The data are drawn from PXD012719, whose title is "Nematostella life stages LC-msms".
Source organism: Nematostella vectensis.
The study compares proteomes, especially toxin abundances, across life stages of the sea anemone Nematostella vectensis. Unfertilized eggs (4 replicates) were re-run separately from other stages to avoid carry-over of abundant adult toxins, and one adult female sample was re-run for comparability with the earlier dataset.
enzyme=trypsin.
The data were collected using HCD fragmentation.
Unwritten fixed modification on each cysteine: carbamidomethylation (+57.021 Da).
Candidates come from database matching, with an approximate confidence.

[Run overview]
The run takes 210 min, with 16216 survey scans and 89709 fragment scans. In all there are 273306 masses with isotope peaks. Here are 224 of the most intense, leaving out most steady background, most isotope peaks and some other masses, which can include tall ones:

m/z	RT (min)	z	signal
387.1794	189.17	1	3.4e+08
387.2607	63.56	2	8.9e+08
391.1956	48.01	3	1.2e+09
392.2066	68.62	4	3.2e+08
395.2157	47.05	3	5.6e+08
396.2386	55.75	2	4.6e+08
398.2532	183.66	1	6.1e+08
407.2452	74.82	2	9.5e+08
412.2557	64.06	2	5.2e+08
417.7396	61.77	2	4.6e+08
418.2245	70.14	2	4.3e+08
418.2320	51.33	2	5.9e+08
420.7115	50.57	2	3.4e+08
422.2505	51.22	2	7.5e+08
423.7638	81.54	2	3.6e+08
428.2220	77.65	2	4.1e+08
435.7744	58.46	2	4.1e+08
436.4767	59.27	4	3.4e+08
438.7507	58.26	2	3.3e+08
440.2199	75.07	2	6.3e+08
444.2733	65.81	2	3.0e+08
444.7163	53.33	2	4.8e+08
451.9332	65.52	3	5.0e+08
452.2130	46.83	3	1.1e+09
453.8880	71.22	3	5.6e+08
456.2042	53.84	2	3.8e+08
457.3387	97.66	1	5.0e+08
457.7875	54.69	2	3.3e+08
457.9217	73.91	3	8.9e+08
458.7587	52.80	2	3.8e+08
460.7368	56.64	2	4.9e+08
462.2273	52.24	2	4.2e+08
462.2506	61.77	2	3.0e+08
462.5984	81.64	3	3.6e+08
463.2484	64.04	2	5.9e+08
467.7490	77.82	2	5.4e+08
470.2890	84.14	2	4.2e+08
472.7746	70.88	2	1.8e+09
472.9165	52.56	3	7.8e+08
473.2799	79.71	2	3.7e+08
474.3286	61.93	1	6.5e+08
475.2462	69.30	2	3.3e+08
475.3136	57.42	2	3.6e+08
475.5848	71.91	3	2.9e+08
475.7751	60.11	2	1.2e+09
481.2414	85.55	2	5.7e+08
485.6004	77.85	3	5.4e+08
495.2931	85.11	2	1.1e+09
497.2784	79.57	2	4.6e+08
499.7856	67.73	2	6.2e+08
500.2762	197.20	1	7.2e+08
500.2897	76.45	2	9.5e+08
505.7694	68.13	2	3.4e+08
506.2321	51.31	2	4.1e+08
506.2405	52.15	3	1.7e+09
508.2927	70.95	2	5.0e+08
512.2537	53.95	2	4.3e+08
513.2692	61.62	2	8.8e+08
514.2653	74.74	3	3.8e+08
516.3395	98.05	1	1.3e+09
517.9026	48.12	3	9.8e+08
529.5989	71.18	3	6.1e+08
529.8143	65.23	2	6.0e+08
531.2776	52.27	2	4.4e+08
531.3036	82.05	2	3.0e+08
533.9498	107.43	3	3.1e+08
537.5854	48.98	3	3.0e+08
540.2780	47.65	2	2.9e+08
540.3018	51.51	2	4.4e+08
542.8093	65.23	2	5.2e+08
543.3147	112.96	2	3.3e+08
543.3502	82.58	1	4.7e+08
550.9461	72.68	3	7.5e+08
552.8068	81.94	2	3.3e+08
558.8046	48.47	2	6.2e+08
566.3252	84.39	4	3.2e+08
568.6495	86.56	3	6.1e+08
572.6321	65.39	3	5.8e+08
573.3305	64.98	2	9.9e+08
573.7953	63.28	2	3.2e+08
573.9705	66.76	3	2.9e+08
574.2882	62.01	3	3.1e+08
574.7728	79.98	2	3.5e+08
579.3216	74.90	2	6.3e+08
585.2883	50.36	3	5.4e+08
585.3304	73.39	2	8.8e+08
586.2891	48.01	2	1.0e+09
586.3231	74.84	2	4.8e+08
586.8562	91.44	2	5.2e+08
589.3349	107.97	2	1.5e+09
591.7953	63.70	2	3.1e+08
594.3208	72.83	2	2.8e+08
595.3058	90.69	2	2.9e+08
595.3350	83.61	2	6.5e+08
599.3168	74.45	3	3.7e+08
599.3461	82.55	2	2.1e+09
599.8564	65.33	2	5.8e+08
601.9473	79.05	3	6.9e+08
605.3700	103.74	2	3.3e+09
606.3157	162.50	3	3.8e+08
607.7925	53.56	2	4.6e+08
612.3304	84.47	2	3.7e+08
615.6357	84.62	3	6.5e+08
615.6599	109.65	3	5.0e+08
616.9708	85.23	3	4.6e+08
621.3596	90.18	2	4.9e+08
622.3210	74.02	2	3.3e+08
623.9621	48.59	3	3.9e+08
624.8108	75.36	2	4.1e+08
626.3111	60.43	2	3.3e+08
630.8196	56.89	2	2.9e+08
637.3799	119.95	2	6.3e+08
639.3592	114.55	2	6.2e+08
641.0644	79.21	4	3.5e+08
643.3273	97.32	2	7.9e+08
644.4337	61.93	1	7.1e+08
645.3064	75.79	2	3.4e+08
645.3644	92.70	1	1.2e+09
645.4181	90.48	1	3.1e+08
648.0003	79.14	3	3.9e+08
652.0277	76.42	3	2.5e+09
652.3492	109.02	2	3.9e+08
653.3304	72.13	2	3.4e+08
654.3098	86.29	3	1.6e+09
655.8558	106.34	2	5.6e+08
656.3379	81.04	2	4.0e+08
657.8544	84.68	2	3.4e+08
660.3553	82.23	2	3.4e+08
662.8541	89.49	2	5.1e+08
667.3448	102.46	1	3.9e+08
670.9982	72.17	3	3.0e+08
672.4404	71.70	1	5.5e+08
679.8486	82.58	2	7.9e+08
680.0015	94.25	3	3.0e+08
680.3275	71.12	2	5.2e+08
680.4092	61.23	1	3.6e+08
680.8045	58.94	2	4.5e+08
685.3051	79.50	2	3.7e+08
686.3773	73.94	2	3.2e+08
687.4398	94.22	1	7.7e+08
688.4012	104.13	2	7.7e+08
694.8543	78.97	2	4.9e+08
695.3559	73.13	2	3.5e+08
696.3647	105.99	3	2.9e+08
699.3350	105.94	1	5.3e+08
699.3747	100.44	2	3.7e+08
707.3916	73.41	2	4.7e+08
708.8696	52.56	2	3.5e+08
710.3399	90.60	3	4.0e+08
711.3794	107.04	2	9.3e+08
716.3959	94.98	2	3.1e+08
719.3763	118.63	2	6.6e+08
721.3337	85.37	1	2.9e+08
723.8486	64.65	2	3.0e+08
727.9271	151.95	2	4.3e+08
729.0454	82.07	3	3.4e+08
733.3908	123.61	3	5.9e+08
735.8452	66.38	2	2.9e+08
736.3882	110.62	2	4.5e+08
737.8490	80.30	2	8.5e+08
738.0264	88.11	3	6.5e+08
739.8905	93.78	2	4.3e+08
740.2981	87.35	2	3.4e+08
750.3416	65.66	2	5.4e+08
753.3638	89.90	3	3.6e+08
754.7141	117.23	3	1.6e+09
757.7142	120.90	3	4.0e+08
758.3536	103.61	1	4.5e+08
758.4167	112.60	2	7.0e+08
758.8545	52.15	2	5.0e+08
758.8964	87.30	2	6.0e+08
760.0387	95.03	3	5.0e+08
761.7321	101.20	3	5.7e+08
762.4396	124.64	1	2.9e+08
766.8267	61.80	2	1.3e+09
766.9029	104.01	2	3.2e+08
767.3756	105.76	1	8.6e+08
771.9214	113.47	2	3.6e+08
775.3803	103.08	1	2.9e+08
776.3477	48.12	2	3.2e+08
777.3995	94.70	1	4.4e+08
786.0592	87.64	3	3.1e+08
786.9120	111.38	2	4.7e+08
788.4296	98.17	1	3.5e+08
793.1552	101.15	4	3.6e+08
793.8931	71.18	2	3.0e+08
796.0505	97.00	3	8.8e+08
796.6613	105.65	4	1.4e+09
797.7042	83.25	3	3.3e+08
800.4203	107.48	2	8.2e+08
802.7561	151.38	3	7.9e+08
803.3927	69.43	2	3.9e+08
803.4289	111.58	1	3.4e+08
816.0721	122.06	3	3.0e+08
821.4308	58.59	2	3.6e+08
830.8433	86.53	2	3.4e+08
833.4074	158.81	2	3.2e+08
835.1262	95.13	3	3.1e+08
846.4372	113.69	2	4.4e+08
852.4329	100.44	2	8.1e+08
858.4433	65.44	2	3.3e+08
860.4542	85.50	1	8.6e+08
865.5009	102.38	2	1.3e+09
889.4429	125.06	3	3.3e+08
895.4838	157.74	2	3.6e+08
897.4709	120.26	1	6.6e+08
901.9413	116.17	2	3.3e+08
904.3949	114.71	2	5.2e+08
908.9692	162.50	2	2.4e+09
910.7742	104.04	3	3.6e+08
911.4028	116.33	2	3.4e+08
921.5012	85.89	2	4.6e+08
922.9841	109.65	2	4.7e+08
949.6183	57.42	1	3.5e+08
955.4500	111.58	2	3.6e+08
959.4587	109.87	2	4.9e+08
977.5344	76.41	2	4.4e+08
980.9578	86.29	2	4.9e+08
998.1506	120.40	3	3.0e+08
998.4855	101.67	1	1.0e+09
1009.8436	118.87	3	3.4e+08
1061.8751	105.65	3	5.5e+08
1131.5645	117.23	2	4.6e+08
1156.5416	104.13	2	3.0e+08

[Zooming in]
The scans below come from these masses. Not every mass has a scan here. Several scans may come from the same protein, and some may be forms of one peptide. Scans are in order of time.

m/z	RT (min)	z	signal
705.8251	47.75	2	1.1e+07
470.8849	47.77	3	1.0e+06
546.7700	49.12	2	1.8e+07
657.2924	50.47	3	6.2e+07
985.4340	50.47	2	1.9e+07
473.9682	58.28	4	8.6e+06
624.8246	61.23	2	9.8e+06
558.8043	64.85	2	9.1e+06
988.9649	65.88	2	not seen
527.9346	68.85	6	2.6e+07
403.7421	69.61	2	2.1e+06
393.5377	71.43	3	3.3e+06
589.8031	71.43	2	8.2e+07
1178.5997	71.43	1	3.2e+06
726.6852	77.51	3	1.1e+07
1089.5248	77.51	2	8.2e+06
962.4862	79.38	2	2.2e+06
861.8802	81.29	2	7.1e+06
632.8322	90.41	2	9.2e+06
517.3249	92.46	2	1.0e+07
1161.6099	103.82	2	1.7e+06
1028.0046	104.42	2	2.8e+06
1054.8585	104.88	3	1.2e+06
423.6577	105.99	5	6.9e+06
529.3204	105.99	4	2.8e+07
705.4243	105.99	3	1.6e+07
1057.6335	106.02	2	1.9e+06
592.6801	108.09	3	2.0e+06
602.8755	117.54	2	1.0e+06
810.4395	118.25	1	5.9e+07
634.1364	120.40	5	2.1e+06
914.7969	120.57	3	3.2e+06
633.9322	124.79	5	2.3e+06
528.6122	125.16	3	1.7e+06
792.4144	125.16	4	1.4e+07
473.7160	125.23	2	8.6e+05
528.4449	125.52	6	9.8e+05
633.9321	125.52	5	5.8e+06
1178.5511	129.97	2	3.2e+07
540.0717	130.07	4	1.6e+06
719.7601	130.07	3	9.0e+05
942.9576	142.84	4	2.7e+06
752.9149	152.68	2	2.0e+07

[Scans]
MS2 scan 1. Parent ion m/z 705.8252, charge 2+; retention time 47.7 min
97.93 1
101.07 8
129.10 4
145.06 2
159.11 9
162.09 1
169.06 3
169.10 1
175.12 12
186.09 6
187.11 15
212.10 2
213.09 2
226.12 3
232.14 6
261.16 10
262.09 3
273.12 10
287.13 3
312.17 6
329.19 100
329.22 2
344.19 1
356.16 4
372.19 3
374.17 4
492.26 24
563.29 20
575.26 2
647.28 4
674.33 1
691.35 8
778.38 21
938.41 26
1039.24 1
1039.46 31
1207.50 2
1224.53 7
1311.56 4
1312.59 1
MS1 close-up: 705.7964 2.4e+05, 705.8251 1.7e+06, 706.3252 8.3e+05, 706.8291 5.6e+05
Explained peaks: y1 +R at 175.12, y2 +G at 232.14, y3 +P at 329.19, y4 +Y at 492.26, y5 +A at 563.29, y6 +Q at 691.35, y7 +S at 778.38, y8 +C at 938.41, y9 +T at 1039.46, y11 +GQ at 1224.53, b2 +VS at 187.11, b4 +GQ at 372.19, y3-NH3 at 312.17, y6-NH3 at 674.33, y10-H2O 2+ at 575.26, y12-H2O 2+ at 647.28, b2-H2O at 169.10, b3-H2O at 226.12, a2 at 159.11, a4 at 344.19, int. SG at 145.06, int. GQ at 186.09, int. TC at 262.09, int. SGQ at 273.12, int. GQT at 287.13, int. SGQT at 374.17, imm. Q at 101.07
ID: VSGQTCSQAYPGR
Reliability: 0.99
Protein: Peptidase S1 domain-containing protein (NEMVEDRAFT_v1g124911, A7SNJ9)

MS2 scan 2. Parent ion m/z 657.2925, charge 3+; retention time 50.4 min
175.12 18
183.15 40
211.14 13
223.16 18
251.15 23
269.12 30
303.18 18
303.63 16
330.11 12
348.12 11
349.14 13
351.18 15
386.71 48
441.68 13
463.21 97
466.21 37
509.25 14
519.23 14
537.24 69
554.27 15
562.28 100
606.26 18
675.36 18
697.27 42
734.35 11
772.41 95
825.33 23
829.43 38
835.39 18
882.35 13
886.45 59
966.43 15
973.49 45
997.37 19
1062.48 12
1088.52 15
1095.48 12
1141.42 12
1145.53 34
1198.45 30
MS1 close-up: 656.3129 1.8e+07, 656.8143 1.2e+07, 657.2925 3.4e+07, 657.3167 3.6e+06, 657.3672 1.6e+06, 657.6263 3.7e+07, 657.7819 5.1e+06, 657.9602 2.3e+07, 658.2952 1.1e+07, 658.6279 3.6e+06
Explained peaks: y1 +R at 175.12, y2 +Q at 303.18, y3 +C at 463.21, y4 +V at 562.28, y5 +I at 675.36, y6 +P at 772.41, y6 2+ at 386.71, y7 +G at 829.43, y8 +G at 886.45, y9 +S at 973.49, y10 +D at 1088.52, y11 +G at 1145.53, b4 at 351.18, b5 +D at 466.21, b6 +A at 537.24, b6 2+ at 269.12, b7 +C at 697.27, b7 2+ at 349.14, b8 +Q at 825.33, b9 +G at 882.35, b9 2+ at 441.68, b10 +D at 997.37, b12 +SG at 1141.42, b13 +G at 1198.45, b6-H2O at 519.23, a6 at 509.25, int. PI-CO at 183.15, int. PI at 211.14
ID: HGGVDACQGDSGGPIVCQR
Reliability: 0.99
Protein: Peptidase S1 domain-containing protein (NEMVEDRAFT_v1g124911, A7SNJ9)

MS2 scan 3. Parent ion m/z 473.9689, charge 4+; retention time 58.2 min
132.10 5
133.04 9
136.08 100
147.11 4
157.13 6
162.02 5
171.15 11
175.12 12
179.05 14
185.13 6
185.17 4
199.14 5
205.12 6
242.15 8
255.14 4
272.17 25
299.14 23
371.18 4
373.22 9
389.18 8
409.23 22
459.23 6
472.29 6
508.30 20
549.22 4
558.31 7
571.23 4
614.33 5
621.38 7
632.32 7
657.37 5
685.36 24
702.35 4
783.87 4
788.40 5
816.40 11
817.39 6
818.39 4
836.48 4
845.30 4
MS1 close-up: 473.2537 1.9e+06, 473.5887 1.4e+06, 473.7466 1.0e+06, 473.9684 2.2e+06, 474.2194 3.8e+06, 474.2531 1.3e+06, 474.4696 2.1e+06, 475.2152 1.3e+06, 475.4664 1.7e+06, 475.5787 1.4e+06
Explained peaks: y1 +R at 175.12, y2 +P at 272.17, y3 +H at 409.23, y3 2+ at 205.12, y4 +V at 508.30, y5 +L at 621.38, y14 2+ at 783.87, y2-NH3 at 255.14, a2 at 299.14, imm. C(cam) at 133.04, imm. Y at 136.08
ID: YYN(+0.98)GNHFCGGTLVHPR
Reliability: 0.75
Next best: YYNGN(+0.98)HFCGGTLVHPR 0.10
Protein: Peptidase S1 domain-containing protein (NEMVEDRAFT_v1g124911, A7SNJ9)

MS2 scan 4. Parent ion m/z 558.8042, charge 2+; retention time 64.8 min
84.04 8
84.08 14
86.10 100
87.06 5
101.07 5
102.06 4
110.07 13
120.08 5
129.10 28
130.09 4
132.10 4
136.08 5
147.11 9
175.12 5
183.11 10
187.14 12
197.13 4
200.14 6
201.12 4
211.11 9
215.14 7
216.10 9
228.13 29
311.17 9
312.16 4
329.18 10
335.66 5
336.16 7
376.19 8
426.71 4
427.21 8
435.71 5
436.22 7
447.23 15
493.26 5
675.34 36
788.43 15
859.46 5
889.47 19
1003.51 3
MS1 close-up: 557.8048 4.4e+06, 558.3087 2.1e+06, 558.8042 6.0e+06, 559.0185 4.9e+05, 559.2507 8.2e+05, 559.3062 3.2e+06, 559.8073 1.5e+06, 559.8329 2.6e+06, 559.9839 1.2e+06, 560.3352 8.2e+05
Explained peaks: y1 +R at 175.12, y3 +SN at 376.19, y4 +A at 447.23, y6 +DL at 675.34, y7 +L at 788.43, y8 +T at 889.47, y9 +N at 1003.51, b2 +LN at 228.13, b3 +T at 329.18, y9-H2O 2+ at 493.26, b2-NH3 at 211.11, b3-H2O at 311.17, b3-NH3 at 312.16, a2 at 200.14, int. TL-CO at 187.14, int. TL-H2O at 197.13, int. TL at 215.14, int. NT at 216.10, imm. L/I at 86.10, imm. N at 87.06
ID: LNTLDLASNR
Reliability: 0.99
Protein: Protein phosphatase 1 regulatory subunit 7 (NEMVEDRAFT_v1g181969, A7RU20)

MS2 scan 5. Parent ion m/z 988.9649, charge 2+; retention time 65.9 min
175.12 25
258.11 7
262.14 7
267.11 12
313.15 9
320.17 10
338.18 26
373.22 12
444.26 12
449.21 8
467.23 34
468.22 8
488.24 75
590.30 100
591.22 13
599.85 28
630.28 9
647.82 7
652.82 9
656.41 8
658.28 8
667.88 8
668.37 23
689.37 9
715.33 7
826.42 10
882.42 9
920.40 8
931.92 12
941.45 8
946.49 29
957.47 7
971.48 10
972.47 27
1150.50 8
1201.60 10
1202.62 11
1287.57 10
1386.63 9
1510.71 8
Explained peaks: y5 at 590.30, y6 +V at 689.37, y7 +H at 826.42, y8 +D at 941.45, y15 2+ at 931.92, b3 +ISH at 338.18, b4 +E at 467.23, b5 +Y at 630.28, b9 at 1150.50, b10 +H at 1287.57, b11 +V at 1386.63, b3-H2O at 320.17, b4-H2O at 449.21, int. PTN at 313.15
ID: ISHEYYELDHVPTNMK with an M+1 precursor
Reliability: 0.99
Protein: Serine/threonine-protein phosphatase CPPED1 (NEMVEDRAFT_v1g103940, A7S440)

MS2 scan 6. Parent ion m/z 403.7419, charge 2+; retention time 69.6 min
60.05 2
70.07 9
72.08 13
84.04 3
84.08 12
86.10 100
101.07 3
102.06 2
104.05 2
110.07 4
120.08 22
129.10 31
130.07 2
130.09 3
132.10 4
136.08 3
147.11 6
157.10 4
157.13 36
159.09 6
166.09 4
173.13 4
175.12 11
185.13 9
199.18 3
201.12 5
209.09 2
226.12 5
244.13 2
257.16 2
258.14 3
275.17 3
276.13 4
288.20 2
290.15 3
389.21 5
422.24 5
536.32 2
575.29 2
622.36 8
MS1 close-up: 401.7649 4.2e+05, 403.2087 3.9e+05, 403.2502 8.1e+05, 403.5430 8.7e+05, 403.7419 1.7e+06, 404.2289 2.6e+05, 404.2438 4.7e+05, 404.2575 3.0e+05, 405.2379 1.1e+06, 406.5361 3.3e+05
Explained peaks: y1 +K at 147.11, y2 +Q at 275.17, y3 +F at 422.24, y5 +SL at 622.36, b2 +AL at 185.13, y1-H2O at 129.10, y1-NH3 at 130.09, y2-H2O at 257.16, y2-NH3 at 258.14, a2 at 157.13, int. LS-CO at 173.13, int. LS at 201.12, int. FQ at 276.13, imm. S at 60.05, imm. Q-NH3 at 84.04, imm. K-NH3 at 84.08, imm. L/I at 86.10, imm. Q at 101.07, imm. F at 120.08
ID: ALSLFQK
Reliability: 0.60
Protein: CHAT domain-containing protein (NEMVEDRAFT_v1g220256, A7T037), if the peptide is right

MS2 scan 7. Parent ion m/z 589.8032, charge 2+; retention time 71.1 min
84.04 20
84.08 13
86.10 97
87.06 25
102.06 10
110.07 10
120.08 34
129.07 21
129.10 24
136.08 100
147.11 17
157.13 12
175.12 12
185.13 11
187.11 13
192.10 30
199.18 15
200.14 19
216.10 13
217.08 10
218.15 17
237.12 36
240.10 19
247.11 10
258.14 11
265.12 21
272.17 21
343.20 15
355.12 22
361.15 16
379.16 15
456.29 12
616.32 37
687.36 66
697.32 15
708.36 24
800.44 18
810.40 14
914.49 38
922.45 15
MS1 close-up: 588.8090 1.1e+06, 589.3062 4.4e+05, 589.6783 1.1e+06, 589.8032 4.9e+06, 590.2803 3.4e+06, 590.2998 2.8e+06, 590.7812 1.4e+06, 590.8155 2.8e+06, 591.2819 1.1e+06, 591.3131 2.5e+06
Explained peaks: y1 +R at 175.12, y2 +P at 272.17, y4 +LA at 456.29, y5 +C at 616.32, y6 +A at 687.36, y7 +L at 800.44, y8 +N at 914.49, b2 +YT at 265.12, b3 +N at 379.16, b2-H2O at 247.11, b3-H2O at 361.15, a2 at 237.12, int. LA-CO at 157.13, int. LA at 185.13, int. TN at 216.10, imm. L/I at 86.10, imm. N at 87.06, imm. Y at 136.08
ID: YTNLACLAPR
Reliability: 0.99
Protein: Peptidase S1 domain-containing protein (NEMVEDRAFT_v1g124911, A7SNJ9)

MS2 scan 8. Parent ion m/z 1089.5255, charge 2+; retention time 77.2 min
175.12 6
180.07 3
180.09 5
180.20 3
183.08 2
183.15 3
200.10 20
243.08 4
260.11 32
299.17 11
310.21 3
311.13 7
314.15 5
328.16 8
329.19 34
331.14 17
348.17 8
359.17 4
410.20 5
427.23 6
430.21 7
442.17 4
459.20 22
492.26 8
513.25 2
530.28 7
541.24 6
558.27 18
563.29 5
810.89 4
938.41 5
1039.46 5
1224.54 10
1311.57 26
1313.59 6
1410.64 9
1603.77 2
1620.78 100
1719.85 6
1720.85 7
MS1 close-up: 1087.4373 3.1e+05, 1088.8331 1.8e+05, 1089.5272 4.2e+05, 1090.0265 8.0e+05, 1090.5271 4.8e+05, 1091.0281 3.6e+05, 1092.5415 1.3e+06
Against scan 1, this peptide measures about 767.40 Da heavier. The peaks in common include that scan's y1, y3, y4, y5, y8, y9 and y11.
Explained peaks: y1 +R at 175.12, y3 +PG at 329.19, y4 +Y at 492.26, y5 +A at 563.29, y8 +CSQ at 938.41, y9 +T at 1039.46, y11 +GQ at 1224.54, y12 +S at 1311.57, y13 +V at 1410.64, y15 +PL at 1620.78, y15 2+ at 810.89, y16 +V at 1719.85, b2 +MQ at 260.11, b3 +A at 331.14, b4 +Q at 459.20, b5 +V at 558.27, b2-NH3 at 243.08, b4-NH3 at 442.17, b5-NH3 at 541.24, a5 at 530.28, int. QA at 200.10, int. AQV at 299.17, int. VPL at 310.21, int. QAQ at 328.16, int. QAQV at 427.23, y16 isotope at 1720.85
ID: MQAQVPLVSGQTCSQAYPGR
Reliability: 0.99
Protein: Peptidase S1 domain-containing protein (NEMVEDRAFT_v1g124911, A7SNJ9)

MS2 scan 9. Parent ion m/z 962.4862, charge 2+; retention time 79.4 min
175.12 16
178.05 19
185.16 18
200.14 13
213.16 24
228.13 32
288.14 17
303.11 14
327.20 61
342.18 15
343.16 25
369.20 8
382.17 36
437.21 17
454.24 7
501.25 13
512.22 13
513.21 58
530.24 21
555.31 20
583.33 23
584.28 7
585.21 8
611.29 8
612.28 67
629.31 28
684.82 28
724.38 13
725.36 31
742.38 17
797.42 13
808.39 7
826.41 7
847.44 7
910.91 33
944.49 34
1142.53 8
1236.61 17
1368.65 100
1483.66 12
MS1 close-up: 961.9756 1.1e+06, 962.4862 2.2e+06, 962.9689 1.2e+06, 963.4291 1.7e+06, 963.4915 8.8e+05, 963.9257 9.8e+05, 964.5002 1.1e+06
Explained peaks: y1 +R at 175.12, y3 +HG at 369.20, y5 +LT at 583.33, y7 +VD at 797.42, y10 +TED at 1142.53, y12 +PE at 1368.65, y12 2+ at 684.82, y13 +D at 1483.66, b2 +IV at 213.16, b3 +N at 327.20, b5 +LD at 555.31, a2 at 185.16, int. NLD at 343.16
ID: IVNLDPETEDVDLTHGR with an M+1 precursor
Reliability: 0.90
Protein: Protein phosphatase 1 regulatory subunit 7 (NEMVEDRAFT_v1g181969, A7RU20)

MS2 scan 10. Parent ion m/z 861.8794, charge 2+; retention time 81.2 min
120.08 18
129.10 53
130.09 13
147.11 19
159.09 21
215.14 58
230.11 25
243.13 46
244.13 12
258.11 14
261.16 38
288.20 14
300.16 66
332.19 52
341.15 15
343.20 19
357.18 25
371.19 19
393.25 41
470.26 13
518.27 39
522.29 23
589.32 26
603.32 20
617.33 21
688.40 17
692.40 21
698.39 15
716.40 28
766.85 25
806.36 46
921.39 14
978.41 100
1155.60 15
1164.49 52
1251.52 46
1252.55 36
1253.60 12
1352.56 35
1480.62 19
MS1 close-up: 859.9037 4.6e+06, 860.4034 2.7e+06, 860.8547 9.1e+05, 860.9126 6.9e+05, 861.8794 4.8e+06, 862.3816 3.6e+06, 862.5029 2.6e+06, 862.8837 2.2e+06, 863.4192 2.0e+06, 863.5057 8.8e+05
Explained peaks: y1 +K at 147.11, y2 +N at 261.16, y3 +A at 332.19, y4 +W at 518.27, y7 +GCA at 806.36, y8 +D at 921.39, y9 +G at 978.41, y10 +W at 1164.49, y11 +S at 1251.52, y12 +T at 1352.56, y14 +GA at 1480.62, b2 +LE at 243.13, b3 +G at 300.16, b4 +A at 371.19, y1-H2O at 129.10, y1-NH3 at 130.09, y2-NH3 at 244.13, a2 at 215.14, a4 at 343.20, int. GAT at 230.11, int. EGA at 258.11, imm. W at 159.09
ID: LEGATSWGDGCAWANK
Reliability: 0.99
Protein: Peptidase S1 domain-containing protein (NEMVEDRAFT_v1g124911, A7SNJ9)

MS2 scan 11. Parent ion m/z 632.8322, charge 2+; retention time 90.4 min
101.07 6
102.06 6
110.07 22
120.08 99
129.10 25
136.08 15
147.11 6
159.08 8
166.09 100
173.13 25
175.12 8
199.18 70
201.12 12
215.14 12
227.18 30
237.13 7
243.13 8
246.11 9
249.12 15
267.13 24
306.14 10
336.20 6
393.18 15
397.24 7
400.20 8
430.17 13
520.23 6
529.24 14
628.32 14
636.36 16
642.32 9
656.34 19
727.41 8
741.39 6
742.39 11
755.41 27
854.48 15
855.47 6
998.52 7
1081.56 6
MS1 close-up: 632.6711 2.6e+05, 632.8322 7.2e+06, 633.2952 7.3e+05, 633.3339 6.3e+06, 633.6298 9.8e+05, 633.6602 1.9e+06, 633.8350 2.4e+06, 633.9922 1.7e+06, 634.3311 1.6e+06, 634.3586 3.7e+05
Explained peaks: y1 +F at 166.09, y2 +T at 267.13, b2 +IL at 227.18, b5 +EYH at 656.34, b6 +V at 755.41, b7 +V at 854.48, b9 +SG at 998.52, y2-H2O at 249.12, y3-H2O at 306.14, y4-H2O at 393.18, b10-H2O at 1081.56, a2 at 199.18, a6 at 727.41, int. GT at 159.08, int. LE-CO at 215.14, int. HV at 237.13, int. LE at 243.13, int. SGT at 246.11, int. HVV at 336.20, int. YHV at 400.20, int. EYH at 430.17, int. EYHV at 529.24, imm. E at 102.06, imm. H at 110.07, imm. F at 120.08, imm. Y at 136.08
ID: ILEYHVVSGTF
Reliability: 0.99
Protein: FAS1 domain-containing protein (NEMVEDRAFT_v1g957, A7SGF8)

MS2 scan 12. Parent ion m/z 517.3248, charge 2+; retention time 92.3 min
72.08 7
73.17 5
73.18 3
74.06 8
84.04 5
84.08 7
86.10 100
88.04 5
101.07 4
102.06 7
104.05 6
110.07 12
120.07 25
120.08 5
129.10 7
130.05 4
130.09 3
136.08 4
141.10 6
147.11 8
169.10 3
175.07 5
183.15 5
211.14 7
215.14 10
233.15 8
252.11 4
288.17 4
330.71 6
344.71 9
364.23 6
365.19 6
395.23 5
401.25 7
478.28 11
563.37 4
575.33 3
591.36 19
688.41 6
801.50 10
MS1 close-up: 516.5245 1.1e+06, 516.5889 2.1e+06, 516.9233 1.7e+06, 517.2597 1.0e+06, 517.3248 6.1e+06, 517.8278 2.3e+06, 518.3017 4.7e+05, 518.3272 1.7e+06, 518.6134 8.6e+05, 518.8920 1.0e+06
Explained peaks: y1 +T at 120.07, y2 +L at 233.15, b3 +ILH at 364.23, b4 +N at 478.28, b5 +I at 591.36, b6 +P at 688.41, b6 2+ at 344.71, b7 +L at 801.50, b7 2+ at 401.25, y1-H2O at 102.06, y2-H2O at 215.14, y7-H2O 2+ at 395.23, a5 at 563.37, int. IP-CO at 183.15, int. IP at 211.14, int. HN at 252.11, int. LHN at 365.19, imm. T at 74.06, imm. L/I at 86.10, imm. H at 110.07
ID: ILHNIPLLT
Reliability: 0.99
Protein: FAS1 domain-containing protein (NEMVEDRAFT_v1g957, A7SGF8)

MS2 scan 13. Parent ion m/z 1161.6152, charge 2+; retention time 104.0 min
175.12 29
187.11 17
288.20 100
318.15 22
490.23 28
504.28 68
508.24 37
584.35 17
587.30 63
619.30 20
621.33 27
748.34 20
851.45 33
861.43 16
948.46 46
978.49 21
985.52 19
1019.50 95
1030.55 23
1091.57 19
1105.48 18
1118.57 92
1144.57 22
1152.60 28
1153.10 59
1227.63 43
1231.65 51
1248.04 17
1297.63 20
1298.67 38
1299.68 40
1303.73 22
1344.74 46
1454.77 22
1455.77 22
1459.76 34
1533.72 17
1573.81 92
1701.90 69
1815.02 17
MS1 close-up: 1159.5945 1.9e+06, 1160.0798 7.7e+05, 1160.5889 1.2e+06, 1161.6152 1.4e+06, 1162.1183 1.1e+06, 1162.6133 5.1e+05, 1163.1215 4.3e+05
Explained peaks: y1 +R at 175.12, y2 +I at 288.20, y4 +SE at 504.28, y5 +D at 619.30, y6 +E at 748.34, y7 +L at 861.43, y8 +S at 948.46, y9 +A at 1019.50, y10 +V at 1118.57, y11 +L at 1231.65, y12 +L at 1344.74, y13 +D at 1459.76, y14 +N at 1573.81, y15 +K at 1701.90, y15 2+ at 851.45, y19 2+ at 1030.55, b5 at 508.24, b6 +I at 621.33, b9 +KND at 978.49, b10 +L at 1091.57, b12 +LV at 1303.73, b5-H2O at 490.23, p-H2O 2+ at 1152.60, p-NH3 2+ at 1153.10
ID: VYSSAIKNDLLVASLEDSEIR
Reliability: 0.99
Protein: FAS1 domain-containing protein (NEMVEDRAFT_v1g957, A7SGF8)

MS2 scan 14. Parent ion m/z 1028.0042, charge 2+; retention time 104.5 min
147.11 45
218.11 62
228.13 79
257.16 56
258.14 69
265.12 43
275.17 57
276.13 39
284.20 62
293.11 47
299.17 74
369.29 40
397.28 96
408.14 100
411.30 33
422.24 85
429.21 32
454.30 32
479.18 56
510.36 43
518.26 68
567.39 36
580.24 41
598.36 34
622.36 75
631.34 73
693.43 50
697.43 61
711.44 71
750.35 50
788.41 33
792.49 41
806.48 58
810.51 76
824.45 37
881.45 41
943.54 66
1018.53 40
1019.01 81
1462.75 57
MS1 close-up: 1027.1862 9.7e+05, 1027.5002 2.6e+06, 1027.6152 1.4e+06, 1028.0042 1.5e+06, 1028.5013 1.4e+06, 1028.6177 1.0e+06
Explained peaks: y1 +K at 147.11, y2 +Q at 275.17, y3 +F at 422.24, y5 +SL at 622.36, y7 +AL at 806.48, y8 +H at 943.54, y12 at 1462.75, y13 2+ +L at 788.41, y15 2+ +DA at 881.45, b2 +YE at 293.11, b3 +D at 408.14, b4 +A at 479.18, y2-H2O at 257.16, y2-NH3 at 258.14, a2 at 265.12, int. ALN at 299.17
ID: YEDALNNYQHALSLFQK with an M+1 precursor
Reliability: 0.50
Next best: YEDAINNYQHALSLFQK with an M+1 precursor 0.50
Protein: CHAT domain-containing protein (NEMVEDRAFT_v1g220256, A7T037)

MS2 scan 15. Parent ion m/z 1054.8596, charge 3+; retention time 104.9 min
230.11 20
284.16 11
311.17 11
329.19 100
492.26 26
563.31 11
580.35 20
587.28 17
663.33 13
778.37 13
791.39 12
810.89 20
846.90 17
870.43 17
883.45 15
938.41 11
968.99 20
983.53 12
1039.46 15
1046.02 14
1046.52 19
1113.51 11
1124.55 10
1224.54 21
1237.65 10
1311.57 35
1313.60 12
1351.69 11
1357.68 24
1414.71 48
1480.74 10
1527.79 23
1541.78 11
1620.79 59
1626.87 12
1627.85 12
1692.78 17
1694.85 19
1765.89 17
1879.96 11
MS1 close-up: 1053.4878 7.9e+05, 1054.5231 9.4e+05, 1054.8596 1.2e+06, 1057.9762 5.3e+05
Explained peaks: y3 +PGR at 329.19, y4 +Y at 492.26, y7 +SQA at 778.37, y8 +C at 938.41, y9 +T at 1039.46, y11 +GQ at 1224.54, y12 +S at 1311.57, y15 +PLV at 1620.79, y15 2+ at 810.89, y29 2+ at 1480.74, b10 at 870.43, b11 +L at 983.53, int. QT at 230.11, int. PNV at 311.17
ID: LSSGGASPNVLMQAQVPLVSGQTCSQAYPGR with an M+2 precursor
Reliability: 0.85
Protein: Peptidase S1 domain-containing protein (NEMVEDRAFT_v1g124911, A7SNJ9)

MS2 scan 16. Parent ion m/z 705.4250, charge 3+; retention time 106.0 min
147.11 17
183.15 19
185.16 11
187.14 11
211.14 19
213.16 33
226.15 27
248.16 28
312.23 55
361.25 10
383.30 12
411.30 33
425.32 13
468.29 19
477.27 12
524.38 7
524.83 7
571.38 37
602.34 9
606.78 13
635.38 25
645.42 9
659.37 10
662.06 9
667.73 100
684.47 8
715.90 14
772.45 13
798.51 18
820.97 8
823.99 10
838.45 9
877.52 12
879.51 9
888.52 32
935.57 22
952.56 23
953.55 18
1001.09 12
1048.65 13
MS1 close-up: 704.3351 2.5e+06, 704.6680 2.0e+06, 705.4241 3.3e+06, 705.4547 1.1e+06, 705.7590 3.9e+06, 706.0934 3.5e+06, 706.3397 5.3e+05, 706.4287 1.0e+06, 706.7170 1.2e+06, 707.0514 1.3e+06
Explained peaks: y1 +K at 147.11, y2 +T at 248.16, y3 +L at 361.25, y5 +PL at 571.38, y6 +I at 684.47, y7 +N at 798.51, y8 +H at 935.57, y9 +L at 1048.65, y9 2+ at 524.83, y11 2+ +KI at 645.42, y14 2+ +ELD at 823.99, y15 2+ +E at 888.52, y16 2+ +K at 952.56, y16 3+ at 635.38, y17 2+ +P at 1001.09, y17 3+ at 667.73, b2 +IP at 211.14, b4 +KE at 468.29, b8 2+ at 477.27, b12 2+ at 715.90, b13 2+ +I at 772.45, b14 2+ +P at 820.97, b15 2+ +L at 877.52, y15-H2O 2+ at 879.51, a2 at 183.15, int. PK at 226.15
ID: IPKEELDKILHNIPLLTK
Reliability: 0.99
Protein: FAS1 domain-containing protein (NEMVEDRAFT_v1g957, A7SGF8)

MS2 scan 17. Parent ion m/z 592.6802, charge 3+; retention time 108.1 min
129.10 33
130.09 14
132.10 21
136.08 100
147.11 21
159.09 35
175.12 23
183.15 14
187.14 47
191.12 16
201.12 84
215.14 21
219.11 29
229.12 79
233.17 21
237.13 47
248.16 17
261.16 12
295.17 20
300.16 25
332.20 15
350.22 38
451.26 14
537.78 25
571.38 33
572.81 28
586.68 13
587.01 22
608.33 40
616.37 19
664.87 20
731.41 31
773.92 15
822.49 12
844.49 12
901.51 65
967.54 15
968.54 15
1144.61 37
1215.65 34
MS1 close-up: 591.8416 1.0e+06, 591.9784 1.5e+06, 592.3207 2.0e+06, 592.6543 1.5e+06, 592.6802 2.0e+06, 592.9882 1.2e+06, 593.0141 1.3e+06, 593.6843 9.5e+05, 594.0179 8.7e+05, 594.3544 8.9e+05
Against scan 16, the neutral mass is about 338.23 Da lighter. Shared peaks include scan 16's y1, y2 and y5.
Explained peaks: y1 +K at 147.11, y2 +T at 248.16, y5 +PLL at 571.38, y1-H2O at 129.10, y1-NH3 at 130.09, b9-H2O 2+ at 537.78, p-H2O 3+ at 586.68, p-NH3 3+ at 587.01
ID: EELDKILHNIPLLTK
Reliability: 0.60
Protein: FAS1 domain-containing protein (NEMVEDRAFT_v1g957, A7SGF8), if the peptide is right

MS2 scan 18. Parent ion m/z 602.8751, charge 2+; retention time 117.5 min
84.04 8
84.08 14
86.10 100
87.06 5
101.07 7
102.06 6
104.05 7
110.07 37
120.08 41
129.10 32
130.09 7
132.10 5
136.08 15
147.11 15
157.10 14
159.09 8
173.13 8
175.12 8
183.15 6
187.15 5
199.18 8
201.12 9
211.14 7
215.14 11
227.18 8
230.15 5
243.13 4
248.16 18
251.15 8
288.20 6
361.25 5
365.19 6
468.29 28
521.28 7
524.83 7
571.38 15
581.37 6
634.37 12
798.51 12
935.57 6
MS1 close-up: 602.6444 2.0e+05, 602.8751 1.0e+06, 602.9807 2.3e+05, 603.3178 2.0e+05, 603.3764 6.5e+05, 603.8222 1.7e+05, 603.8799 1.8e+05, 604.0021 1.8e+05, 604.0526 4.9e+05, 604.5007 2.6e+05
Compared with scan 16, the neutral mass is about 909.52 Da lighter. Recurring here: scan 16's y1, y2, y3, y5, y7, y8 and y9 2+.
Explained peaks: y1 +K at 147.11, y2 +T at 248.16, y3 +L at 361.25, y5 +PL at 571.38, y7 +NI at 798.51, y8 +H at 935.57, y8 2+ at 468.29, y9 2+ +L at 524.83, b1 +(+43.01)-I at 157.10, b4 +LHN at 521.28, b5 +I at 634.37, y1-NH3 at 130.09, y2-H2O at 230.15, a1 at 129.10, int. IP-CO at 183.15, int. LT-CO at 187.15, int. LL-CO at 199.18, int. IP at 211.14, int. LT at 215.14, int. LL at 227.18, int. LH at 251.15, int. LHN at 365.19, imm. K-NH3 at 84.08, imm. L/I at 86.10, imm. N at 87.06, imm. H at 110.07
ID: (+43.01)-ILHNIPLLTK
Reliability: 0.90
Protein: FAS1 domain-containing protein (NEMVEDRAFT_v1g957, A7SGF8)

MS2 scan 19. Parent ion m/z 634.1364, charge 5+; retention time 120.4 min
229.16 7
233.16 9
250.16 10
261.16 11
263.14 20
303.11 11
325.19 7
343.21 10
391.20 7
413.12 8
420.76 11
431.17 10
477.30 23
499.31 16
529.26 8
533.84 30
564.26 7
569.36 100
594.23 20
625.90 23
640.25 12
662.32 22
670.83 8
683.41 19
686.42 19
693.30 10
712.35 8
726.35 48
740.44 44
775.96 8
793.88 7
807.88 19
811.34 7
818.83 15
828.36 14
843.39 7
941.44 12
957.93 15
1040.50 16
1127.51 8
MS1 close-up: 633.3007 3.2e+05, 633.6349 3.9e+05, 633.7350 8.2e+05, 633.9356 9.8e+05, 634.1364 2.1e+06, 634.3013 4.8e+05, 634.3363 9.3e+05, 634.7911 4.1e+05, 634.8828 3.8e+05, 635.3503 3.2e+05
Explained peaks: y3 +PAR at 343.21, y4 +R at 499.31, y4 2+ at 250.16, y7 2+ +LLD at 420.76, y8 2+ +L at 477.30, y9 2+ +L at 533.84, y10 2+ +A at 569.36, y11 2+ +I at 625.90, y12 2+ +D at 683.41, y13 2+ +N at 740.44, y14 2+ +A at 775.96, b2 +IF at 261.16, b4 +MH at 529.26, b9 at 1127.51, b9 2+ at 564.26, b11 2+ +PV at 662.32, b12 2+ +Q at 726.35, b13 2+ +Y at 807.88, b14 2+ +A at 843.39, b16 2+ +ND at 957.93, a2 at 233.16, int. PVQ at 325.19, int. VQY at 391.20
ID: IFMHPNYHSPVQYANDIALLLLDRPAR with an M+2 precursor
Reliability: 0.99
Protein: Peptidase S1 domain-containing protein (NEMVEDRAFT_v1g124911, A7SNJ9)

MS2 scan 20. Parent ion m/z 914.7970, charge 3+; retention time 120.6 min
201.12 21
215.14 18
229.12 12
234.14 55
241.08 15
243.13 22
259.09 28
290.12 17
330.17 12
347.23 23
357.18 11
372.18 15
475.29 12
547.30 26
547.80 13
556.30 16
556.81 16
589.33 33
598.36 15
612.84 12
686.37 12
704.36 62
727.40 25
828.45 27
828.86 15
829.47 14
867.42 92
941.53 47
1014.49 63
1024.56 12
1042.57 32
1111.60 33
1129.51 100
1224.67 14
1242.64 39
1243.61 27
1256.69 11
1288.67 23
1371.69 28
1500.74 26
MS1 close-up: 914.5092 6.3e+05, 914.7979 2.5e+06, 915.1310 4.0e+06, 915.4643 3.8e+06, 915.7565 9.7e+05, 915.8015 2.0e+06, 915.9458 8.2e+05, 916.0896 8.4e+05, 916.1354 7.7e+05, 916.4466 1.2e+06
Explained peaks: y2 +SK at 234.14, y3 +I at 347.23, y4 +Q at 475.29, y5 +N at 589.33, y6 +D at 704.36, y7 +Y at 867.42, y8 +F at 1014.49, y9 +D at 1129.51, b5 at 598.36, b6 +E at 727.40, b7 +T at 828.45, b8 +L at 941.53, b9 +T at 1042.57, b12 2+ +SLE at 686.37, b9-H2O at 1024.56, b10-H2O at 1111.60, b10-H2O 2+ at 556.30, b11-H2O at 1224.67, b11-H2O 2+ at 612.84, p 2+ at 1371.69, int. SL at 201.12, int. TL at 215.14, int. LD at 229.12, int. EE-H2O at 241.08, int. LE at 243.13, int. EE at 259.09, int. SLE at 330.17, int. LEN at 357.18, int. LEE at 372.18, b10-H2O 2+ isotope at 556.81
ID: KLENLETLTSLEELDFYDNQISK
Reliability: 0.99
Protein: Protein phosphatase 1 regulatory subunit 7 (NEMVEDRAFT_v1g181969, A7RU20)

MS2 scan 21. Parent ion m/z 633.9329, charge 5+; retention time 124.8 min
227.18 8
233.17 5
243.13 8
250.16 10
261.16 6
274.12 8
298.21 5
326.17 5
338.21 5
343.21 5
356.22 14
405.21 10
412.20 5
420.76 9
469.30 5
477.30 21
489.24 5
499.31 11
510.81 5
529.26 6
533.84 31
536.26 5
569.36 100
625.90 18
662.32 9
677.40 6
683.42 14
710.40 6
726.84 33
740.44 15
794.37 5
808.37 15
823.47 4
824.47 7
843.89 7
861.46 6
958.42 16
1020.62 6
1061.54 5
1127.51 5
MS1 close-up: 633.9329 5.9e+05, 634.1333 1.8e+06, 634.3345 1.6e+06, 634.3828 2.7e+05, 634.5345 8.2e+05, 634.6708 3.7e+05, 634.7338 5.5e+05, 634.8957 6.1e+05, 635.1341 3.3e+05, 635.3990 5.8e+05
Explained peaks: y3 +PAR at 343.21, y4 +R at 499.31, y4 2+ at 250.16, y7 2+ +LLD at 420.76, y8 2+ +L at 477.30, y9 2+ +L at 533.84, y10 2+ +A at 569.36, y11 2+ +I at 625.90, y12 2+ +D at 683.42, y13 2+ +N at 740.44, b2 +IF at 261.16, b4 +MH at 529.26, b9 at 1127.51, b11 2+ +PV at 662.32, b12 2+ +Q(+0.98) at 726.84, b13 2+ +Y at 808.37, b14 2+ +A at 843.89, b16 2+ +ND at 958.42, y7-NH3 at 823.47, a2 at 233.17, int. LL at 227.18, int. IAL at 298.21, int. PVQ(+0.98) at 326.17, int. PVQ(+0.98)Y at 489.24
ID: IFMHPNYHSPVQ(+0.98)YANDIALLLLDRPAR
Reliability: 0.85
Next best: IFMHPN(+0.98)YHSPVQYANDIALLLLDRPAR 0.10
Protein: Peptidase S1 domain-containing protein (NEMVEDRAFT_v1g124911, A7SNJ9)

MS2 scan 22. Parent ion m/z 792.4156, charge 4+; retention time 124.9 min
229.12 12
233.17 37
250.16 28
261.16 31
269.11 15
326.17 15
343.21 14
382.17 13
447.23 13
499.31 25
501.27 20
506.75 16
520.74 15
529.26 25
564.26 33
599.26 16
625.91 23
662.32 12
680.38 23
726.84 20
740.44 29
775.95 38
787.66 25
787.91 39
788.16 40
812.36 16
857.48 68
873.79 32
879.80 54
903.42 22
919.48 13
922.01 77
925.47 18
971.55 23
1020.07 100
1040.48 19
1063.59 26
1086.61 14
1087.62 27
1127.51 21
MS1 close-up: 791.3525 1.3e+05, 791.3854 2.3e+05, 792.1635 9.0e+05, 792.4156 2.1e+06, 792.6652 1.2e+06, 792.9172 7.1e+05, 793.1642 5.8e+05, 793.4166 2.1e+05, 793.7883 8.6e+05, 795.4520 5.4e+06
Explained peaks: y3 +PAR at 343.21, y4 +R at 499.31, y4 2+ at 250.16, y11 2+ at 625.91, y13 2+ +ND at 740.44, y14 2+ +A at 775.95, y15 2+ +Y at 857.48, y16 2+ +Q(+0.98) at 922.01, y17 2+ +V at 971.55, y18 2+ +P at 1020.07, y18 3+ at 680.38, y19 2+ +S at 1063.59, y23 3+ at 879.80, b2 +IF at 261.16, b4 +MH at 529.26, b7 +PNY at 903.42, b8 +H at 1040.48, b8 2+ at 520.74, b9 +S at 1127.51, b9 2+ at 564.26, b11 2+ +PV at 662.32, b12 2+ +Q(+0.98) at 726.84, a2 at 233.17, a4 at 501.27, p-H2O 4+ at 787.66, p-NH3 4+ at 787.91, int. VQ(+0.98) at 229.12, int. MH at 269.11, int. PVQ(+0.98) at 326.17, int. PNYHS at 599.26, p-NH3 4+ isotope at 788.16
ID: IFMHPNYHSPVQ(+0.98)YANDIALLLLDRPAR with an M+1 precursor
Reliability: 0.90
Protein: Peptidase S1 domain-containing protein (NEMVEDRAFT_v1g124911, A7SNJ9)

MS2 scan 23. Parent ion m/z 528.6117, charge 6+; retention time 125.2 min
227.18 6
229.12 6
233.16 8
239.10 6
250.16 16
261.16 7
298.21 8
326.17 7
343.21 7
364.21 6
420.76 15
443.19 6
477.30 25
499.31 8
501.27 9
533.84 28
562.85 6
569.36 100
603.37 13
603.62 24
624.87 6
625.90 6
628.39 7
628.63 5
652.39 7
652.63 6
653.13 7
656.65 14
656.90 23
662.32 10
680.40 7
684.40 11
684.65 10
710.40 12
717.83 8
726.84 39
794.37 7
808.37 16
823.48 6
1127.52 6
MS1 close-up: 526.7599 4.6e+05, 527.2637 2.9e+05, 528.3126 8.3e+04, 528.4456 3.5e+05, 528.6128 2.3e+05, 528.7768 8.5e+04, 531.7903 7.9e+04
Explained peaks: y3 +PAR at 343.21, y4 +R at 499.31, y4 2+ at 250.16, y6 2+ +LD at 364.21, y7 2+ +L at 420.76, y8 2+ +L at 477.30, y9 2+ +L at 533.84, y10 2+ +A at 569.36, y11 2+ +I at 625.90, b2 +IF at 261.16, b9 at 1127.52, b11 2+ +PV at 662.32, b12 2+ +Q(+0.98) at 726.84, b13 2+ +Y at 808.37, y7-NH3 at 823.48, b12-H2O 2+ at 717.83, a2 at 233.16, int. LL at 227.18, int. VQ(+0.98) at 229.12, int. IAL at 298.21, int. PVQ(+0.98) at 326.17
ID: IFMHPNYHSPVQ(+0.98)YANDIALLLLDRPAR with an M+1 precursor
Reliability: 0.65
Next best: IFMHPN(+0.98)YHSPVQYANDIALLLLDRPAR with an M+1 precursor 0.15
Protein: Peptidase S1 domain-containing protein (NEMVEDRAFT_v1g124911, A7SNJ9)

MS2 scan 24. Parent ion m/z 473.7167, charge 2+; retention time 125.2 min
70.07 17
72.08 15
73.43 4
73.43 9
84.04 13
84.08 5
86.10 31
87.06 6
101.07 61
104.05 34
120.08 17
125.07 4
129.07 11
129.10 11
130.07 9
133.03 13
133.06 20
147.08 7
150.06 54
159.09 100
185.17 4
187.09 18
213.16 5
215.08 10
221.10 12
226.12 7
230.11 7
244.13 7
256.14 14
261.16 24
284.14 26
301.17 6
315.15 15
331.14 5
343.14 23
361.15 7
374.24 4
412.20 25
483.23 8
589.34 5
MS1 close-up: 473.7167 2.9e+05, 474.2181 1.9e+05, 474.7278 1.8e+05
Explained peaks: y1 +M at 150.06, y2 +A at 221.10, b2 +GA at 129.07, b3 +W at 315.15, b4 +P at 412.20, y3-H2O at 331.14, a2 at 101.07, int. WP-CO at 256.14, int. WP at 284.14, int. PWQA at 483.23, imm. P at 70.07, imm. Q-NH3 at 84.04, imm. M at 104.05, imm. W at 159.09
ID: GAWPWQAM
Reliability: 0.98
Protein: Peptidase S1 domain-containing protein (NEMVEDRAFT_v1g124911, A7SNJ9)

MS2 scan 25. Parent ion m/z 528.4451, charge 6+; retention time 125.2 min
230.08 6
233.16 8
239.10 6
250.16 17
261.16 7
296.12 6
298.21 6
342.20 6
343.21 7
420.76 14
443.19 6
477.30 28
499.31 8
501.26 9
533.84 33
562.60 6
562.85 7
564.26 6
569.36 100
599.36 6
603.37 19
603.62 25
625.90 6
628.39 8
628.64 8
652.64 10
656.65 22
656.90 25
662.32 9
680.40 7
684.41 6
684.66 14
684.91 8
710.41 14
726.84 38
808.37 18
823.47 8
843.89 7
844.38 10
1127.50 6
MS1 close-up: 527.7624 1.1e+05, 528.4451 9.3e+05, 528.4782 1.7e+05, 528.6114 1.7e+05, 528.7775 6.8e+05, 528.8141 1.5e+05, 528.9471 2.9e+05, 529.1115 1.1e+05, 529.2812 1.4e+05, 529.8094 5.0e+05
Same neutral mass as scan 21, in a different charge state and at about the same time. Shared peaks include scan 21's y3, y4, y4 2+, y7 2+, y8 2+, y9 2+, y10 2+ and y11 2+.
Explained peaks: y3 +PAR at 343.21, y4 +R at 499.31, y4 2+ at 250.16, y7 2+ +LLD at 420.76, y8 2+ +L at 477.30, y9 2+ +L at 533.84, y10 2+ +A at 569.36, y11 2+ +I at 625.90, b2 +IF at 261.16, b9 at 1127.50, b9 2+ at 564.26, b11 2+ +PV at 662.32, b12 2+ +Q(+0.98) at 726.84, b13 2+ +Y at 808.37, b14 2+ +A at 843.89, y7-NH3 at 823.47, a2 at 233.16, int. ND at 230.08, int. IAL at 298.21, int. LLD at 342.20, b14 2+ isotope at 844.38
ID: IFMHPNYHSPVQ(+0.98)YANDIALLLLDRPAR
Reliability: 0.95
Protein: Peptidase S1 domain-containing protein (NEMVEDRAFT_v1g124911, A7SNJ9)

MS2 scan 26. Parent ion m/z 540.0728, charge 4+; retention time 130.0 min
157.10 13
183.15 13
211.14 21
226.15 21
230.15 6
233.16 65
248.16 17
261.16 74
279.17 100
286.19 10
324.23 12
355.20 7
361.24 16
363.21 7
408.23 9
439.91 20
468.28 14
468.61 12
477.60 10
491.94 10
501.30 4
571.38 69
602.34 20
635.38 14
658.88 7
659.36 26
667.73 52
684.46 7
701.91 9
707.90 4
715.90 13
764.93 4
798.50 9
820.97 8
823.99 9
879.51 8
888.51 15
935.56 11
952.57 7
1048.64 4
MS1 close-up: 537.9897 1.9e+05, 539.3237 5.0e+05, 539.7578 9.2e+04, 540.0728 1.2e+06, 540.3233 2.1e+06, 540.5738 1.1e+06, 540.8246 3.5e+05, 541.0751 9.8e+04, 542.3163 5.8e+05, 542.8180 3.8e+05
Against scan 16, this peptide measures about 43.01 Da heavier. The peaks in common include that scan's y7, y8, y9, y14 2+, y15 2+, y16 2+, y16 3+ and y17 3+.
Explained peaks: y2 +TK at 248.16, y3 +L at 361.24, y5 +PL at 571.38, y5 2+ at 286.19, y6 +I at 684.46, y7 +N at 798.50, y8 +H at 935.56, y8 2+ at 468.28, y9 +L at 1048.64, y14 2+ at 823.99, y15 2+ +E at 888.51, y16 2+ +K at 952.57, y16 3+ at 635.38, y17 3+ +P at 667.73, b1 +(+43.01)-I at 157.10, b12 3+ at 491.94, y2-H2O at 230.15, y15-H2O 2+ at 879.51, a2 at 226.15, int. IP-CO at 183.15, int. IP at 211.14, int. IPL at 324.23, int. PKE at 355.20
ID: (+43.01)-IPKEELDKILHNIPLLTK
Reliability: 0.85
Protein: FAS1 domain-containing protein (NEMVEDRAFT_v1g957, A7SGF8)

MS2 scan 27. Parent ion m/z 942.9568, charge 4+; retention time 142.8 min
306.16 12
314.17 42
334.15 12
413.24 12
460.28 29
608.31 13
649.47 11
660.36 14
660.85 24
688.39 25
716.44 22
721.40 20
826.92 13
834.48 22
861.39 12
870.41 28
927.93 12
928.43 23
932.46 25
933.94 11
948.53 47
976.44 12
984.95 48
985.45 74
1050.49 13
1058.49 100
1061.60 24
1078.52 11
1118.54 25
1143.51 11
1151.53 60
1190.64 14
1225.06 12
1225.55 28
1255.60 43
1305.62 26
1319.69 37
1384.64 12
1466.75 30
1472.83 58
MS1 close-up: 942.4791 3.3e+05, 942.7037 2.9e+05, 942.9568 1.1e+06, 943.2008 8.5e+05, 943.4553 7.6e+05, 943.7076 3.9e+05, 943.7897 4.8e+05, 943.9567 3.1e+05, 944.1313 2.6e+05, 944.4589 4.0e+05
Explained peaks: y4 at 460.28, y6 +LD at 688.39, y8 +ED at 932.46, y9 +W at 1118.54, y10 +H at 1255.60, y11 +E at 1384.64, y14 2+ +NQL at 870.41, y15 2+ +D at 927.93, y16 2+ +N at 984.95, y17 2+ +F at 1058.49, y18 2+ +W at 1151.53, y19 2+ +F at 1225.06, b6 at 608.31, b7 +L at 721.40, b8 +L at 834.48, b9 +N at 948.53, b10 +L at 1061.60, b11 +E at 1190.64, b12 +E at 1319.69, b12 2+ at 660.36, b13 +F at 1466.75, b14 2+ +W at 826.92, y16-NH3 2+ at 976.44, int. FW-CO at 306.16, int. ELA at 314.17, int. FW at 334.15, b12 2+ isotope at 660.85, y15 2+ isotope at 928.43, y16 2+ isotope at 985.45
ID: ISNVGHLLNLEEFWFNDNQLEHWEDLDELAK with an M+1 precursor
Reliability: 0.99
Protein: Protein phosphatase 1 regulatory subunit 7 (NEMVEDRAFT_v1g181969, A7RU20)

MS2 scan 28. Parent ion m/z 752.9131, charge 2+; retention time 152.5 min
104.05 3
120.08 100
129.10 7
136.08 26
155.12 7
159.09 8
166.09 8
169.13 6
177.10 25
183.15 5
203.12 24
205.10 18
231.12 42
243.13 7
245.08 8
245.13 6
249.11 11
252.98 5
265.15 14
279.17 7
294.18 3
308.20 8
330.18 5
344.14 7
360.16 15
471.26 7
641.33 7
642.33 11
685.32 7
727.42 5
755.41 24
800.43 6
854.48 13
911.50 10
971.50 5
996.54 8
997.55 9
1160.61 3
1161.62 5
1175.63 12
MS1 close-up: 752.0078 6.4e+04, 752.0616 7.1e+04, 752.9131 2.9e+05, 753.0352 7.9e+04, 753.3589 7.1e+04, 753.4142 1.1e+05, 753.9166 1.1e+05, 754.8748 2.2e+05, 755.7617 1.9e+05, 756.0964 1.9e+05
Explained peaks: y2 +FV at 265.15, y11 at 1175.63, b2 +VM at 231.12, b3 +V at 330.18, b7 at 800.43, b9 +GN at 971.50, a2 at 203.12, int. GF-CO at 177.10, int. GF at 205.10, int. VPP at 294.18, int. PPL at 308.20, int. PPLY at 471.26, imm. M at 104.05, imm. F at 120.08, imm. Y at 136.08
ID: VMVPPLYGNIVGFV
Reliability: 0.65
Protein: FAS1 domain-containing protein (NEMVEDRAFT_v1g957, A7SGF8), if the peptide is right

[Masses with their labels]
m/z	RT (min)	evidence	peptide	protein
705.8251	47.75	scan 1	VSGQTCSQAYPGR	Peptidase S1 domain-containing protein (A7SNJ9)
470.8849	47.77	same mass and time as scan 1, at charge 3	VSGQTCSQAYPGR	Peptidase S1 domain-containing protein (A7SNJ9)
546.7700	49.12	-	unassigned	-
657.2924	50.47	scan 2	HGGVDACQGDSGGPIVCQR	Peptidase S1 domain-containing protein (A7SNJ9)
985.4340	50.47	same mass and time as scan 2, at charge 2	HGGVDACQGDSGGPIVCQR	Peptidase S1 domain-containing protein (A7SNJ9)
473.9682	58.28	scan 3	YYN(+0.98)GNHFCGGTLVHPR (uncertain)	Peptidase S1 domain-containing protein (A7SNJ9)
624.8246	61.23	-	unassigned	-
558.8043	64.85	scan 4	LNTLDLASNR	Protein phosphatase 1 regulatory subunit 7 (A7RU20)
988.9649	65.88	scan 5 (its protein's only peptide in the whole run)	ISHEYYELDHVPTNMK with an M+1 precursor	Serine/threonine-protein phosphatase CPPED1 (A7S440) (rests on one peptide)
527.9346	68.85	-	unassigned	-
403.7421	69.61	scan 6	ALSLFQK (uncertain)	CHAT domain-containing protein (A7T037), if the peptide is right
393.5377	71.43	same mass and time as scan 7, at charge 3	YTNLACLAPR	Peptidase S1 domain-containing protein (A7SNJ9)
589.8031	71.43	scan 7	YTNLACLAPR	Peptidase S1 domain-containing protein (A7SNJ9)
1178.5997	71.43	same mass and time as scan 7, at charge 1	YTNLACLAPR	Peptidase S1 domain-containing protein (A7SNJ9)
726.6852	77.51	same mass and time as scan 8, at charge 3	MQAQVPLVSGQTCSQAYPGR	Peptidase S1 domain-containing protein (A7SNJ9)
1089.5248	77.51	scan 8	MQAQVPLVSGQTCSQAYPGR	Peptidase S1 domain-containing protein (A7SNJ9)
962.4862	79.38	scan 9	IVNLDPETEDVDLTHGR with an M+1 precursor	Protein phosphatase 1 regulatory subunit 7 (A7RU20)
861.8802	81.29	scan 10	LEGATSWGDGCAWANK	Peptidase S1 domain-containing protein (A7SNJ9)
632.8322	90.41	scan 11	ILEYHVVSGTF	FAS1 domain-containing protein (A7SGF8)
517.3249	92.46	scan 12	ILHNIPLLT	FAS1 domain-containing protein (A7SGF8)
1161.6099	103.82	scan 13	VYSSAIKNDLLVASLEDSEIR	FAS1 domain-containing protein (A7SGF8)
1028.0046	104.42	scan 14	YEDALNNYQHALSLFQK with an M+1 precursor (I or L uncertain)	CHAT domain-containing protein (A7T037)
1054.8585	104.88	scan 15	LSSGGASPNVLMQAQVPLVSGQTCSQAYPGR with an M+2 precursor	Peptidase S1 domain-containing protein (A7SNJ9)
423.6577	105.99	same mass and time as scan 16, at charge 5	IPKEELDKILHNIPLLTK	FAS1 domain-containing protein (A7SGF8)
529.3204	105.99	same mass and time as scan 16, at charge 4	IPKEELDKILHNIPLLTK	FAS1 domain-containing protein (A7SGF8)
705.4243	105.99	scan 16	IPKEELDKILHNIPLLTK	FAS1 domain-containing protein (A7SGF8)
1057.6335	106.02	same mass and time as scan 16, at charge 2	IPKEELDKILHNIPLLTK	FAS1 domain-containing protein (A7SGF8)
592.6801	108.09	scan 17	EELDKILHNIPLLTK (uncertain)	FAS1 domain-containing protein (A7SGF8), if the peptide is right
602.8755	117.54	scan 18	(+43.01)-ILHNIPLLTK	FAS1 domain-containing protein (A7SGF8)
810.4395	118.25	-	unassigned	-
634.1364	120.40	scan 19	IFMHPNYHSPVQYANDIALLLLDRPAR with an M+2 precursor	Peptidase S1 domain-containing protein (A7SNJ9)
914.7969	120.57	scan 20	KLENLETLTSLEELDFYDNQISK	Protein phosphatase 1 regulatory subunit 7 (A7RU20)
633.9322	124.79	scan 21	IFMHPNYHSPVQ(+0.98)YANDIALLLLDRPAR (site uncertain)	Peptidase S1 domain-containing protein (A7SNJ9)
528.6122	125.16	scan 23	IFMHPNYHSPVQ(+0.98)YANDIALLLLDRPAR with an M+1 precursor (uncertain)	Peptidase S1 domain-containing protein (A7SNJ9)
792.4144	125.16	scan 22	IFMHPNYHSPVQ(+0.98)YANDIALLLLDRPAR with an M+1 precursor	Peptidase S1 domain-containing protein (A7SNJ9)
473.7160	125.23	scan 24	GAWPWQAM	Peptidase S1 domain-containing protein (A7SNJ9)
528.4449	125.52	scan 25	IFMHPNYHSPVQ(+0.98)YANDIALLLLDRPAR	Peptidase S1 domain-containing protein (A7SNJ9)
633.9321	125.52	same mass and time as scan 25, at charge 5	IFMHPNYHSPVQ(+0.98)YANDIALLLLDRPAR	Peptidase S1 domain-containing protein (A7SNJ9)
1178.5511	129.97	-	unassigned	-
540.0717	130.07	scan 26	(+43.01)-IPKEELDKILHNIPLLTK	FAS1 domain-containing protein (A7SGF8)
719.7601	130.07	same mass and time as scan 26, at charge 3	(+43.01)-IPKEELDKILHNIPLLTK	FAS1 domain-containing protein (A7SGF8)
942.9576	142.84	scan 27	ISNVGHLLNLEEFWFNDNQLEHWEDLDELAK with an M+1 precursor	Protein phosphatase 1 regulatory subunit 7 (A7RU20)
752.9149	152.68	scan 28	VMVPPLYGNIVGFV (uncertain)	FAS1 domain-containing protein (A7SGF8), if the peptide is right

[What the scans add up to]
- Scans 1, 2, 3, 7, 8, 10, 15, 19, 21, 22, 23, 24 and 25: 9 peptides of Peptidase S1 domain-containing protein (NEMVEDRAFT_v1g124911, A7SNJ9). These scans cover residues 12-19, 22-37, 78-104, 108-117, 135-165, 177-195 and 201-216 of its 237 residues.
- Scans 4, 9, 20 and 27: 4 peptides of Protein phosphatase 1 regulatory subunit 7 (NEMVEDRAFT_v1g181969, A7RU20). These scans cover residues 22-38, 63-85, 227-236 and 240-270 of its 310 residues.
- Scans 11, 12, 13, 16, 18 and 26: 5 peptides of FAS1 domain-containing protein (NEMVEDRAFT_v1g957, A7SGF8). These scans cover residues 90-110 and 198-226 of its 286 residues. Scans 17 and 28 may belong here too.